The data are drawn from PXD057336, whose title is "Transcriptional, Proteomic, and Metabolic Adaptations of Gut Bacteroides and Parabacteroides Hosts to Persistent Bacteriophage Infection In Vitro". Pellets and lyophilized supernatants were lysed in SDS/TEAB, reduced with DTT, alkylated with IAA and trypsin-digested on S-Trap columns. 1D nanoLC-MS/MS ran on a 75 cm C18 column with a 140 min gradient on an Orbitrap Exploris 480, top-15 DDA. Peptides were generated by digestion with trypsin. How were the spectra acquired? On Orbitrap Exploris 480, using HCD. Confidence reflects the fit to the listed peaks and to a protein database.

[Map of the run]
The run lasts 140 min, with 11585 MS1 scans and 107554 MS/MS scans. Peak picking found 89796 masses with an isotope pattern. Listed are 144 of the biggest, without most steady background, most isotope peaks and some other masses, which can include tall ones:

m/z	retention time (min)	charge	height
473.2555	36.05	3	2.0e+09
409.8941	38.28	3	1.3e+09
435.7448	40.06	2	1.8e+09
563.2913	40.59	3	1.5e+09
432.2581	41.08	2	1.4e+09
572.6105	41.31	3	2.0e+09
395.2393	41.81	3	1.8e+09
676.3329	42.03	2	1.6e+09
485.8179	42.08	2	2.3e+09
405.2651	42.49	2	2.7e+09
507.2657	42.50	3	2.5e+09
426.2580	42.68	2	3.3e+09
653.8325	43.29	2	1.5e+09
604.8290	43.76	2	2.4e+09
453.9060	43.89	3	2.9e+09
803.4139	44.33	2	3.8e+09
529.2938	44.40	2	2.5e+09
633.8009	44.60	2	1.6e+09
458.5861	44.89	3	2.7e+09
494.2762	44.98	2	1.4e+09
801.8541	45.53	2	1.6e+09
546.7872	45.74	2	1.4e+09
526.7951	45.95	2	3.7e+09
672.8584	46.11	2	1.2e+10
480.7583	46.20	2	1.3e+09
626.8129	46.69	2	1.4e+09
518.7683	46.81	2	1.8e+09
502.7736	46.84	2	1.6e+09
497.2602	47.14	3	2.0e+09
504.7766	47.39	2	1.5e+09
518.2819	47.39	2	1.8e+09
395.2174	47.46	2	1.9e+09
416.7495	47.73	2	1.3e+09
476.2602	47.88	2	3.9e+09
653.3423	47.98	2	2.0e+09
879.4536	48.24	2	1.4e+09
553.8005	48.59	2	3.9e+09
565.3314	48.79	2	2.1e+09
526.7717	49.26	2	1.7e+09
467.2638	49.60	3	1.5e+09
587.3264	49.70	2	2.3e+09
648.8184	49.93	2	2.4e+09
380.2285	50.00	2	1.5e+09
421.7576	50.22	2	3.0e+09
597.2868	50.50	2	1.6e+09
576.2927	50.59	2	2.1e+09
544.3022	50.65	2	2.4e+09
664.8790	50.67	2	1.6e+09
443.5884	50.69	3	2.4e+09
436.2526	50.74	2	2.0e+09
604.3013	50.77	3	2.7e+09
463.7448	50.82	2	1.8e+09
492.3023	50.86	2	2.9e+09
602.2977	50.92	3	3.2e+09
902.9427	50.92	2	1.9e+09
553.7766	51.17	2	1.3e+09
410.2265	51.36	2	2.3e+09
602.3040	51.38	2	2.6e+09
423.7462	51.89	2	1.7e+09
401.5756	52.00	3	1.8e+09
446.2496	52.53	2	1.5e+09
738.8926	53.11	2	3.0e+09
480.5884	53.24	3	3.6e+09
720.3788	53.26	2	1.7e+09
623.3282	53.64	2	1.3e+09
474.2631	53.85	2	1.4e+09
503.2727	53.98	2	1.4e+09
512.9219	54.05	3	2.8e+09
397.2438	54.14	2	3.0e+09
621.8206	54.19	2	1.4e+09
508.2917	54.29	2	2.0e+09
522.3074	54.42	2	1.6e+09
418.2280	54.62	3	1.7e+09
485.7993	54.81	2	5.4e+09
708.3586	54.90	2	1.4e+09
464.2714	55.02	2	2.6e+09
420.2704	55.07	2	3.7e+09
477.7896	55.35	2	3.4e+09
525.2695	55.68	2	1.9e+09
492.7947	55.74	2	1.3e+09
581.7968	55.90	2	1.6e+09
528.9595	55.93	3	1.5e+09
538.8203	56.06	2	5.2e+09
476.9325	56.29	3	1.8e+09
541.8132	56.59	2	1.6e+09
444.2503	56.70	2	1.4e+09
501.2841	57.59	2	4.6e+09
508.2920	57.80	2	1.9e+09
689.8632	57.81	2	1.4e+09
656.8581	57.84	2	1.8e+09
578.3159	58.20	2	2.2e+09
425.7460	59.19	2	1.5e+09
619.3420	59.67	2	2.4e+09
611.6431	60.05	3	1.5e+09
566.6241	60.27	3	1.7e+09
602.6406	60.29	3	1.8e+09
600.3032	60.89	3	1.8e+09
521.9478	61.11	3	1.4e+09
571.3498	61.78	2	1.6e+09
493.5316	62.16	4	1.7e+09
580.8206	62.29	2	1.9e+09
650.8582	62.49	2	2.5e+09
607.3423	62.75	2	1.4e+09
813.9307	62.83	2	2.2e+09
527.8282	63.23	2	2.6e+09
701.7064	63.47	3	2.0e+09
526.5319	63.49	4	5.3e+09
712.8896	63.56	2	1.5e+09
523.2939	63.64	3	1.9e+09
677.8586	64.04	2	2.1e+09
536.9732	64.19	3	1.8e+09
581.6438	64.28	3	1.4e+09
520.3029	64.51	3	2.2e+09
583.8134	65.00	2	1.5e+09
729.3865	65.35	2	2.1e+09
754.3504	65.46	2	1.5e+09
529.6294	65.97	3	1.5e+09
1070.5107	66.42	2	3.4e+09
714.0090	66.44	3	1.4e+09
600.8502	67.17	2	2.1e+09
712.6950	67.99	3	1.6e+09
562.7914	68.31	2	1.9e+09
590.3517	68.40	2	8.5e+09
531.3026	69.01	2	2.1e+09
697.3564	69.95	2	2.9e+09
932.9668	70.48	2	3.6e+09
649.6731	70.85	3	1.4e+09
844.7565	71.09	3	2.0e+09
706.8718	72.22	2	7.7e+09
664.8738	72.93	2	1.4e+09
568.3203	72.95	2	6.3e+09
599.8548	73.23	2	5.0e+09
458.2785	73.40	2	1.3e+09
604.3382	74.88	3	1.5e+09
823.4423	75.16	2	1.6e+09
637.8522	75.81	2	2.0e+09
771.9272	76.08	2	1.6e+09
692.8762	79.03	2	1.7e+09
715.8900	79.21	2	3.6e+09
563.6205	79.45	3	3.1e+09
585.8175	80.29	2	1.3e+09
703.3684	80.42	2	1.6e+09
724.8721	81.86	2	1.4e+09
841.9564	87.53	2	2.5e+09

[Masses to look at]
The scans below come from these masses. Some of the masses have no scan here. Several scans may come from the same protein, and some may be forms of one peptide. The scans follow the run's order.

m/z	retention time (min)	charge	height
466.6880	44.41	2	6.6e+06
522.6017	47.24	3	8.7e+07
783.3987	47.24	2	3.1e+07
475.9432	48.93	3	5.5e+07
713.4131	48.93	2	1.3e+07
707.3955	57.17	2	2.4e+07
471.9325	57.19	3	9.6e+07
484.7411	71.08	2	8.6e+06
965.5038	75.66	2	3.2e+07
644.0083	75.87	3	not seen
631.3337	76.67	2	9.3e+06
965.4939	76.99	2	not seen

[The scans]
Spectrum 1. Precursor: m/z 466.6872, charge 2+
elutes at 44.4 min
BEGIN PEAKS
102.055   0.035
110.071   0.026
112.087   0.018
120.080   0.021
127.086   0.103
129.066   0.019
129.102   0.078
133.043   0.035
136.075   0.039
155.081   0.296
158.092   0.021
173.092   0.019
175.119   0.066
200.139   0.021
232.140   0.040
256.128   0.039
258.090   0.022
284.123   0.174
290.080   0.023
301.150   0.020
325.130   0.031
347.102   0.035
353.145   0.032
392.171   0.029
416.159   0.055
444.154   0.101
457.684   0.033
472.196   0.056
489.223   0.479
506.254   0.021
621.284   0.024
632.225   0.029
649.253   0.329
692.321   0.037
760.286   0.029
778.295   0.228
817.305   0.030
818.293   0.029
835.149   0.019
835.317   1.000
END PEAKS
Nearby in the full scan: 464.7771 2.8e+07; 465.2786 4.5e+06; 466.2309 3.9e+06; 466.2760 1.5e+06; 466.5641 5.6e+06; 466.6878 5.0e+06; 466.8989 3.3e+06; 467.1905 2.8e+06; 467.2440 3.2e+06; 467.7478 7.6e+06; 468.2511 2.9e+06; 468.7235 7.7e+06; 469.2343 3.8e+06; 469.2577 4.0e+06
Assigned peaks:
y_1 +R: 175.119
y_2 +G: 232.140
y_3 +C(cam): 392.171
y_4 +P: 489.223
y_5 +C(cam): 649.253
y_5++: 325.130
y_6 +E: 778.295
y_7 +G: 835.317
b_2 +PG: 155.081
b_3 +E: 284.123
b_4 +C(cam): 444.154
y_1-NH3: 158.092
y_4-NH3: 472.196
y_5-NH3: 632.225
y_6-H2O: 760.286
y_7-H2O: 817.305
y_7-NH3: 818.293
a_2: 127.086
a_3: 256.128
a_4: 416.159
precursor-H2O++: 457.684
internal C(cam)P: 258.090
internal EC(cam): 290.080
internal GEC(cam): 347.102
E immonium: 102.055
R-NH3 immonium: 112.087
C(cam) immonium: 133.043
Top candidate: PGEC(cam)PC(cam)GR
P(correct): 0.99
From: Phenylacetate-coenzyme A ligase (DWX27_06600, A0AAQ0RTL8, Bacteroides intestinalis)

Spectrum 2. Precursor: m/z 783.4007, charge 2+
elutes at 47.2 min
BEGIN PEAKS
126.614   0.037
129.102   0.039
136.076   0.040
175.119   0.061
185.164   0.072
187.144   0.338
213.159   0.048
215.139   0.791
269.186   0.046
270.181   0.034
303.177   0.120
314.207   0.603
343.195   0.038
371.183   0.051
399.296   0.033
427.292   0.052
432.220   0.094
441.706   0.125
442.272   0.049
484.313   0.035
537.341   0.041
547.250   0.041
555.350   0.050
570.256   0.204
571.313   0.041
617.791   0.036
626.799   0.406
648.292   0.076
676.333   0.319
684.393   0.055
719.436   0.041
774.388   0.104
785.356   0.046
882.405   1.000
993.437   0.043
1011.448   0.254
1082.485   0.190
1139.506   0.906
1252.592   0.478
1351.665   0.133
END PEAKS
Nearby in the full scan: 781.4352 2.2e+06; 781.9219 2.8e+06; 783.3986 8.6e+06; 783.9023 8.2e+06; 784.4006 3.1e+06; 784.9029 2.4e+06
Assigned peaks:
y_1 +R: 175.119
y_2 +Q: 303.177
y_3 +E: 432.220
y_4 +D: 547.250
y_5 +T: 648.292
y_6 +H: 785.356
y_7 +P: 882.405
y_7++: 441.706
y_8 +E: 1011.448
y_9 +A: 1082.485
y_10 +G: 1139.506
y_10++: 570.256
y_11 +I: 1252.592
y_11++: 626.799
y_12 +V: 1351.665
y_12++: 676.333
b_2 +TL: 215.139
b_3 +V: 314.207
b_4 +I: 427.292
b_5 +G: 484.313
b_6 +A: 555.350
b_7 +E: 684.393
y_8-H2O: 993.437
y_11-H2O++: 617.791
b_6-H2O: 537.341
a_2: 187.144
a_4: 399.296
precursor-H2O++: 774.388
internal LV-CO: 185.164
internal LV: 213.159
internal VIG: 270.181
Top candidate: TLVIGAEPHTDEQR
P(correct): 0.99
From: Phenylacetate-coenzyme A ligase (DWX27_06600, A0AAQ0RTL8, Bacteroides intestinalis)

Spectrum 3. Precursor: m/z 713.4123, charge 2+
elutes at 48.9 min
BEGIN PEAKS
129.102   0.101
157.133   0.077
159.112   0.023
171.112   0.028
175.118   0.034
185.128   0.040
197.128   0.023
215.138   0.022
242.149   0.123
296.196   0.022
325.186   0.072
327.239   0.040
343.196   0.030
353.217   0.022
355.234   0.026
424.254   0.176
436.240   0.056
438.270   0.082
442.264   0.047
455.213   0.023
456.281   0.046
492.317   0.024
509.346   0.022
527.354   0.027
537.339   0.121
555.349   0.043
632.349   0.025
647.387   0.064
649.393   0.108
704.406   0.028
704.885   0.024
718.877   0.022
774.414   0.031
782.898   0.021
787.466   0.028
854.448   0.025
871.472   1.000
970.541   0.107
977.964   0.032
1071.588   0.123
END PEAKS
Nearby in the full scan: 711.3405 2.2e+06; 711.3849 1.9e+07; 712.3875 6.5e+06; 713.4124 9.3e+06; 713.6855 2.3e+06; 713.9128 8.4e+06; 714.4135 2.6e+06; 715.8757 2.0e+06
Assigned peaks:
y_1 +R: 175.118
y_6: 632.349
y_8 +AA: 774.414
y_9 +P: 871.472
y_9++: 436.240
y_10 +V: 970.541
y_11 +T: 1071.588
b_2 +LG: 171.112
b_3 +A: 242.149
b_4 +L: 355.234
b_5 +T: 456.281
b_6 +V: 555.349
y_9-NH3: 854.448
b_5-H2O: 438.270
b_6-H2O: 537.339
a_4: 327.239
a_6: 527.354
precursor-H2O++: 704.406
internal AL-CO: 157.133
internal AL: 185.128
internal VP: 197.128
internal LT: 215.138
internal GALT: 343.196
Top candidate: LGALTVPAAAGNSKR
P(correct): 0.99
From: Phenylacetate-coenzyme A ligase (DWX27_06600, A0AAQ0RTL8, Bacteroides intestinalis)

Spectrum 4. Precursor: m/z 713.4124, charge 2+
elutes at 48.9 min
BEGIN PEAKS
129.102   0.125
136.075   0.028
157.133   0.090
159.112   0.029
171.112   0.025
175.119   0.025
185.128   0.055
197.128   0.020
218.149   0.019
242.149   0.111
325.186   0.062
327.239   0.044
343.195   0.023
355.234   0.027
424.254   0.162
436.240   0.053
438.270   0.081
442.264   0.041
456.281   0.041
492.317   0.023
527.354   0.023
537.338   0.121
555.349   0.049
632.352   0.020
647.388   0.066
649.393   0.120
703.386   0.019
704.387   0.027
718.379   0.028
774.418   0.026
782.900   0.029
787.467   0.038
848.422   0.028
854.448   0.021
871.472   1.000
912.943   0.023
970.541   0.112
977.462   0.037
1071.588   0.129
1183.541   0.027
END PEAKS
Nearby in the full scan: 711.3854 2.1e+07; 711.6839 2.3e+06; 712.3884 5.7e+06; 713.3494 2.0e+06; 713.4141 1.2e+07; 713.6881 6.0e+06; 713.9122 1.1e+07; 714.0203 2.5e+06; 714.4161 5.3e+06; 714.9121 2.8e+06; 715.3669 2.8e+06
Same precursor as scan 3 and at about the same time. Recurring here: that scan's b_6, y_1, y_6, y_8, y_9, y_9++, y_10 and y_11.
Assigned peaks:
y_1 +R: 175.119
y_6: 632.352
y_7 +A: 703.386
y_8 +A: 774.418
y_9 +P: 871.472
y_9++: 436.240
y_10 +V: 970.541
y_11 +T: 1071.588
b_2 +LG: 171.112
b_3 +A: 242.149
b_4 +L: 355.234
b_5 +T: 456.281
b_6 +V: 555.349
y_9-NH3: 854.448
b_5-H2O: 438.270
b_6-H2O: 537.338
a_4: 327.239
a_6: 527.354
internal AL-CO: 157.133
internal AL: 185.128
internal VP: 197.128
internal GALT: 343.195
Top candidate: LGALTVPAAAGNSKR
P(correct): 0.99
From: Phenylacetate-coenzyme A ligase (DWX27_06600, A0AAQ0RTL8, Bacteroides intestinalis)

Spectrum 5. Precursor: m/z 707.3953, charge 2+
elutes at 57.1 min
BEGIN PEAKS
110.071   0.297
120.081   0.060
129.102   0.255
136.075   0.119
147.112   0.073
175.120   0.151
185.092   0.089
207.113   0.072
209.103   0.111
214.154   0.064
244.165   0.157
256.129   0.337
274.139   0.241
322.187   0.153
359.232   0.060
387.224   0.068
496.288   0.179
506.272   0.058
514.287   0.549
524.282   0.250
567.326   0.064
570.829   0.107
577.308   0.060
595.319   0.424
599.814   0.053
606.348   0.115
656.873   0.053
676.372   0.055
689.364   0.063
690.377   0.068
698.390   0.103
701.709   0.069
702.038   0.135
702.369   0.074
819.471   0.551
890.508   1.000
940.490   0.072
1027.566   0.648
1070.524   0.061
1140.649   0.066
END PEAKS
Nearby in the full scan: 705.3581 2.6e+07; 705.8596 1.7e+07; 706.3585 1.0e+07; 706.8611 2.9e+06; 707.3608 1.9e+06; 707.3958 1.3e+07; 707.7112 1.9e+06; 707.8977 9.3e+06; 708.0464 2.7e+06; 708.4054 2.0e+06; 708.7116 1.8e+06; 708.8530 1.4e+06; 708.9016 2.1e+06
Assigned peaks:
y_1 +R: 175.120
y_7: 819.471
y_8 +A: 890.508
y_9 +H: 1027.566
y_9++: 514.287
y_10 +L: 1140.649
y_10++: 570.829
y_11++ +A: 606.348
y_12++ +T: 656.873
b_3 +TTA: 274.139
b_4 +L: 387.224
b_5 +H: 524.282
b_6 +A: 595.319
y_6-NH3: 689.364
b_2-H2O: 185.092
b_3-H2O: 256.129
b_5-H2O: 506.272
b_6-H2O: 577.308
a_5: 496.288
a_6: 567.326
precursor-H2O++: 698.390
internal HA: 209.103
internal ALH: 322.187
H immonium: 110.071
Y immonium: 136.075
Top candidate: TTALHAIPSYAIR
P(correct): 0.99
From: Phenylacetate-coenzyme A ligase (DWX27_06600, A0AAQ0RTL8, Bacteroides intestinalis)

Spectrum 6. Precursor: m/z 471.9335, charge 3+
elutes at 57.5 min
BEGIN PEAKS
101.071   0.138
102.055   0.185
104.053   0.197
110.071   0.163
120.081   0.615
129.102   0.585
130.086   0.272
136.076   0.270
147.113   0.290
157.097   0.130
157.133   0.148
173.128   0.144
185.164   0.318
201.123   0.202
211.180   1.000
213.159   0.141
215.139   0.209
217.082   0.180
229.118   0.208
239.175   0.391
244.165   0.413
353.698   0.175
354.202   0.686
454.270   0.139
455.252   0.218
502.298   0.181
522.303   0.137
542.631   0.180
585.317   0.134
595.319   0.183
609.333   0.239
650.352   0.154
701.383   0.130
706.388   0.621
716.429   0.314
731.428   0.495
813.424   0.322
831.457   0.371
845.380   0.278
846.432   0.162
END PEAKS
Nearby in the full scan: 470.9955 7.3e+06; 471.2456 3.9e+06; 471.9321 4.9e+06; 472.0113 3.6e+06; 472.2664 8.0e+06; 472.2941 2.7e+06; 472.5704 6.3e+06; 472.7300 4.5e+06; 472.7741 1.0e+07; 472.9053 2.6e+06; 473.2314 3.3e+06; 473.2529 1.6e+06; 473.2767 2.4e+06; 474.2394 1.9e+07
Assigned peaks:
y_4: 522.303
y_5 +S: 609.333
y_6 +P: 706.388
y_6++: 353.698
b_6: 595.319
H immonium: 110.071
Y immonium: 136.076
Top candidate: TTALHAIPSYAIR
P(correct): 0.90
From: Phenylacetate-coenzyme A ligase (DWX27_06600, A0AAQ0RTL8, Bacteroides intestinalis)

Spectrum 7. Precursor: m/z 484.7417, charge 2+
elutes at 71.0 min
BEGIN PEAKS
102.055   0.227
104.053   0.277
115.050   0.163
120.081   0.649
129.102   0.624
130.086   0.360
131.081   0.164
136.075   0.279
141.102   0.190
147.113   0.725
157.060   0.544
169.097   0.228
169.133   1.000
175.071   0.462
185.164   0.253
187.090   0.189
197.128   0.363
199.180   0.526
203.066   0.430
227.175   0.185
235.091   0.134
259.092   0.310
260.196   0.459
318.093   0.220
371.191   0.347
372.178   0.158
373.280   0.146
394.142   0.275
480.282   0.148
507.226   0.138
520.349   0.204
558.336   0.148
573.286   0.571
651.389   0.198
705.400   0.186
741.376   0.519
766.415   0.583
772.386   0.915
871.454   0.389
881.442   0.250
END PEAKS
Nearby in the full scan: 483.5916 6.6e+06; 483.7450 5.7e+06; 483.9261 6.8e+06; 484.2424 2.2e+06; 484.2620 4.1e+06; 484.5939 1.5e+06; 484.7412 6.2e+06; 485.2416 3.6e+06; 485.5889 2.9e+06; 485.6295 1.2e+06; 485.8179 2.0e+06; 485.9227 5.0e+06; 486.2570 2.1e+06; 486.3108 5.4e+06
Assigned peaks:
y_1 +K: 147.113
y_2 +I: 260.196
y_3 +I: 373.280
y_4 +F: 520.349
y_5 +M: 651.389
y_6 +D: 766.415
y_7 +D: 881.442
b_2 +SD: 203.066
b_3 +D: 318.093
y_1-H2O: 129.102
y_1-NH3: 130.086
a_2: 175.071
internal DMF: 394.142
internal DMFI: 507.226
M immonium: 104.053
F immonium: 120.081
Top candidate: SDDMFIIK
P(correct): 0.99
From: Phenylacetate-coenzyme A ligase (DWX27_06600, A0AAQ0RTL8, Bacteroides intestinalis)

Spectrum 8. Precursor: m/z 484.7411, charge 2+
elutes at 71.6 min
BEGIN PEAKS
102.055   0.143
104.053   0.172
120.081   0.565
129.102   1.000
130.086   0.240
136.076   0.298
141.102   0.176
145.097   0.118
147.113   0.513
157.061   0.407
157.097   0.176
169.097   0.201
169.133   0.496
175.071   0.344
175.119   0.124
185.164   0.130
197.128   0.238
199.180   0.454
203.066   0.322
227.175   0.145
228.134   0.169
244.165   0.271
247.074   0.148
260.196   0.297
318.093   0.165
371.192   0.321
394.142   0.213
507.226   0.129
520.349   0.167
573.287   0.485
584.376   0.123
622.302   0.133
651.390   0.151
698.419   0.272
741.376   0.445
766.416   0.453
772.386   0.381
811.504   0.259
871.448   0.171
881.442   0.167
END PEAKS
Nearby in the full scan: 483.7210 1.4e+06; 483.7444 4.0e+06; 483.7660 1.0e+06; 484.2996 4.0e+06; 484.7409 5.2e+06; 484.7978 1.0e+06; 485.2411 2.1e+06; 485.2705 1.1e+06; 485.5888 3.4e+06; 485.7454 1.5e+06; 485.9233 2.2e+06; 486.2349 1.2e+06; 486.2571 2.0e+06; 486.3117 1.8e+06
The same precursor as scan 7. Shared peaks include that scan's b_2, b_3, y_1, y_2, y_4, y_5, y_6 and y_7.
Assigned peaks:
y_1 +K: 147.113
y_2 +I: 260.196
y_4 +FI: 520.349
y_5 +M: 651.390
y_6 +D: 766.416
y_7 +D: 881.442
b_2 +SD: 203.066
b_3 +D: 318.093
y_1-H2O: 129.102
y_1-NH3: 130.086
a_2: 175.071
internal DMF: 394.142
internal DMFI: 507.226
M immonium: 104.053
F immonium: 120.081
Top candidate: SDDMFIIK
P(correct): 0.99
From: Phenylacetate-coenzyme A ligase (DWX27_06600, A0AAQ0RTL8, Bacteroides intestinalis)

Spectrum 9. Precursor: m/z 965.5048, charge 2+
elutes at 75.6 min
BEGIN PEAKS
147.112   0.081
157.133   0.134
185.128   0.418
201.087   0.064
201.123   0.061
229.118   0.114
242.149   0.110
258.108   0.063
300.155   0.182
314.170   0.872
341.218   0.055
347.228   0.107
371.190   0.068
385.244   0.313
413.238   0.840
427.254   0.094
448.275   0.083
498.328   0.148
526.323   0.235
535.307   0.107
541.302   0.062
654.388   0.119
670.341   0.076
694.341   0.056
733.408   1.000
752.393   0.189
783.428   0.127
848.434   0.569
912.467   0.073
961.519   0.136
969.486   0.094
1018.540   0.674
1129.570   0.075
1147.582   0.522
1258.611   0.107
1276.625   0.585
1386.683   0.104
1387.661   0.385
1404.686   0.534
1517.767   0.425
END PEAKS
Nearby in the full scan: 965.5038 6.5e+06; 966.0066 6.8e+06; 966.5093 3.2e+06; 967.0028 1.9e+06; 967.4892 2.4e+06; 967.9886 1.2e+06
Assigned peaks:
y_1 +K: 147.112
y_3 +SL: 347.228
y_4 +T: 448.275
y_5 +S: 535.307
y_7 +PT: 733.408
y_8 +D: 848.434
y_9 +I: 961.519
y_10 +G: 1018.540
y_11 +E: 1147.582
y_12 +E: 1276.625
y_13 +Q: 1404.686
y_14 +I: 1517.767
b_2 +LA: 185.128
b_3 +E: 314.170
b_4 +V: 413.238
b_5 +I: 526.323
b_7 +QE: 783.428
b_8 +E: 912.467
b_9 +G: 969.486
y_11-H2O: 1129.570
y_12-H2O: 1258.611
y_13-H2O: 1386.683
y_13-NH3: 1387.661
a_2: 157.133
a_4: 385.244
a_5: 498.328
internal AE: 201.087
internal SL: 201.123
internal EV: 229.118
internal IQ: 242.149
internal QE: 258.108
internal AEV: 300.155
internal VIQ: 341.218
internal IQE: 371.190
Top candidate: LAEVIQEEGIDPTSTSLK
P(correct): 0.99
From: Phenylacetate-coenzyme A ligase (DWX27_06600, A0AAQ0RTL8, Bacteroides intestinalis)

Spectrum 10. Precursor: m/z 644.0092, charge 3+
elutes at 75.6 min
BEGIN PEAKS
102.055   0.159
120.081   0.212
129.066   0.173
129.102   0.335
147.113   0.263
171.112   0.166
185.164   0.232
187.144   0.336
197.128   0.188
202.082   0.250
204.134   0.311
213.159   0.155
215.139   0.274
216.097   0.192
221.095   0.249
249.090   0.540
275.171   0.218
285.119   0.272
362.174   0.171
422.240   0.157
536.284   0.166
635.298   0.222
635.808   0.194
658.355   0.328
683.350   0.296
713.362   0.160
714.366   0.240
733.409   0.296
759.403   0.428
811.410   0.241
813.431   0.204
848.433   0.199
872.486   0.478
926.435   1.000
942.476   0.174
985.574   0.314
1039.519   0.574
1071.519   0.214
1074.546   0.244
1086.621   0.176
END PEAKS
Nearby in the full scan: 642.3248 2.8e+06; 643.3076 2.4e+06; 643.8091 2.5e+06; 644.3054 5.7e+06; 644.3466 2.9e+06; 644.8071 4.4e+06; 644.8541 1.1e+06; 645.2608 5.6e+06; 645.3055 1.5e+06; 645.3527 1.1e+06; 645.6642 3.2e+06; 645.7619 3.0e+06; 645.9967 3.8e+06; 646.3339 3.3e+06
Same neutral mass as scan 9, at another charge and at about the same time. The peaks in common include that scan's y_1, y_7 and y_8.
Assigned peaks:
y_1 +K: 147.113
y_7: 733.409
y_8 +D: 848.433
y_14++: 759.403
y_1-H2O: 129.102
E immonium: 102.055
Top candidate: LAEVIQEEGIDPTSTSLK
P(correct): 0.60
Next best: other (0.40)
From: Phenylacetate-coenzyme A ligase (DWX27_06600, A0AAQ0RTL8, Bacteroides intestinalis), if the peptide is right
Probable co-eluting peptide: M(ox)TIDQFNFAGK, 2+, precursor 644.30. Ions: y_2 204.134, b_2 249.090, y_3 275.171, b_3 362.174, y_4 422.240, y_5 536.284, y_6 683.350, y_7 811.410, y_8 926.435, y_9 1039.519

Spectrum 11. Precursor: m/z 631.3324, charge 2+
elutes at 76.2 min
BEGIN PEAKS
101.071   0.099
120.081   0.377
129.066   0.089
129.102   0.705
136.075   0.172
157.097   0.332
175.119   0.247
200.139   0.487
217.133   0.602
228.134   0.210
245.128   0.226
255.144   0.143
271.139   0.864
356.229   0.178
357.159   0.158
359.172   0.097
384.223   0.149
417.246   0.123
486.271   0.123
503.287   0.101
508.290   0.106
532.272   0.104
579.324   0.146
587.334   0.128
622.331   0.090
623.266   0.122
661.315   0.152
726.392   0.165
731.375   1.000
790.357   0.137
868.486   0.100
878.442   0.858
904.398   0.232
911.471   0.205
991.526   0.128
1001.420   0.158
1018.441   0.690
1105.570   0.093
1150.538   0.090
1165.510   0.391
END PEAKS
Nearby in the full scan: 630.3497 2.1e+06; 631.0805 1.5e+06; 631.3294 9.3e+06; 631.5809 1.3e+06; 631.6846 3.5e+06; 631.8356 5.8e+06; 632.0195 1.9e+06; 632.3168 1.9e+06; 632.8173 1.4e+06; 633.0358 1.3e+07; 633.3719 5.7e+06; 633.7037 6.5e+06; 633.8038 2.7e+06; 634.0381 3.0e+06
Assigned peaks:
y_4: 503.287
y_6 +PM: 731.375
y_7 +F: 878.442
y_8 +I: 991.526
y_9 +N: 1105.570
b_2 +GV: 157.097
b_3 +N: 271.139
b_4 +I: 384.223
a_2: 129.102
a_4: 356.229
precursor-H2O++: 622.331
internal NI-CO: 200.139
internal FP-CO: 217.133
internal NI: 228.134
internal FP: 245.128
internal PMQ: 357.159
internal MQV: 359.172
Q immonium: 101.071
F immonium: 120.081
Top candidate: GVNIFPMQVEK
P(correct): 0.99
From: Phenylacetate-coenzyme A ligase (DWX27_06600, A0AAQ0RTL8, Bacteroides intestinalis)
Probable co-eluting peptide: KVVVAEQNLGQFAGYLR, 3+, precursor 631.35. Ions: y_1 175.119, y_4 508.290, y_5 579.324, y_6 726.392, b_8 868.486, y_8 911.471

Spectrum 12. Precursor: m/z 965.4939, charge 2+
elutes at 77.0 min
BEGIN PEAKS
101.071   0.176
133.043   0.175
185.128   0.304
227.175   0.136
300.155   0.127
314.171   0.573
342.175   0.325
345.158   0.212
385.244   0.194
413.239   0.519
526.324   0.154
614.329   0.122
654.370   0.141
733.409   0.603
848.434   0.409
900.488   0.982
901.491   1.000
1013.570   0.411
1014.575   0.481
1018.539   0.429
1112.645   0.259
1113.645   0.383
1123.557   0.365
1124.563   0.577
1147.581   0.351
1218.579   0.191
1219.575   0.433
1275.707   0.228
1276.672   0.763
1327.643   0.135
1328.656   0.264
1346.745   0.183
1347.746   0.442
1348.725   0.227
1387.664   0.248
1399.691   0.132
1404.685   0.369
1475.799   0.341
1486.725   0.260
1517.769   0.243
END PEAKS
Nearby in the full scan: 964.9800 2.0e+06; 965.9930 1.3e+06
The same precursor as scan 9. Shared peaks include that scan's b_4, b_5, y_7, y_8, y_10, y_11, y_13 and y_14.
Assigned peaks:
y_7: 733.409
y_8 +D: 848.434
y_10 +GI: 1018.539
y_11 +E: 1147.581
y_13 +QE: 1404.685
y_14 +I: 1517.769
b_2 +LA: 185.128
b_3 +E: 314.171
b_4 +V: 413.239
b_5 +I: 526.324
y_13-NH3: 1387.664
a_4: 385.244
internal AEV: 300.155
Q immonium: 101.071
Top candidate: LAEVIQEEGIDPTSTSLK
P(correct): 0.90
From: Phenylacetate-coenzyme A ligase (DWX27_06600, A0AAQ0RTL8, Bacteroides intestinalis)
Probable co-eluting peptide: VNQLQAYVIPTSQNVVR, 2+, precursor 965.03. Ions: b_3 342.175, y_8 900.488, y_9 1013.570, y_10 1112.645, y_11 1275.707, y_12 1346.745

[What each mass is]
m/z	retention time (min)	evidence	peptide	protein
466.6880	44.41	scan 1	PGEC(cam)PC(cam)GR	Phenylacetate-coenzyme A ligase (A0AAQ0RTL8)
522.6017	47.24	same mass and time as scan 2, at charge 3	TLVIGAEPHTDEQR	Phenylacetate-coenzyme A ligase (A0AAQ0RTL8)
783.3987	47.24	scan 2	TLVIGAEPHTDEQR	Phenylacetate-coenzyme A ligase (A0AAQ0RTL8)
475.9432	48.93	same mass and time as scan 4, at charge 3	LGALTVPAAAGNSKR	Phenylacetate-coenzyme A ligase (A0AAQ0RTL8)
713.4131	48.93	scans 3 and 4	LGALTVPAAAGNSKR	Phenylacetate-coenzyme A ligase (A0AAQ0RTL8)
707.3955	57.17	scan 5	TTALHAIPSYAIR	Phenylacetate-coenzyme A ligase (A0AAQ0RTL8)
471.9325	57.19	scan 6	TTALHAIPSYAIR	Phenylacetate-coenzyme A ligase (A0AAQ0RTL8)
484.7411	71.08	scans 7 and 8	SDDMFIIK	Phenylacetate-coenzyme A ligase (A0AAQ0RTL8)
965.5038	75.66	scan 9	LAEVIQEEGIDPTSTSLK	Phenylacetate-coenzyme A ligase (A0AAQ0RTL8)
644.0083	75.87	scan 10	LAEVIQEEGIDPTSTSLK (uncertain)	Phenylacetate-coenzyme A ligase (A0AAQ0RTL8), if the peptide is right
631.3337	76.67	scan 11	GVNIFPMQVEK	Phenylacetate-coenzyme A ligase (A0AAQ0RTL8)
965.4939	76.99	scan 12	LAEVIQEEGIDPTSTSLK	Phenylacetate-coenzyme A ligase (A0AAQ0RTL8)

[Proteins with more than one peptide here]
- Scans 1, 2, 3, 4, 5, 6, 7, 8, 9, 11 and 12: 7 peptides of Phenylacetate-coenzyme A ligase (DWX27_06600, A0AAQ0RTL8, Bacteroides intestinalis). These scans cover residues 154-168, 178-222, 310-317 and 329-347 of its 435 residues. Scan 10 may belong here too.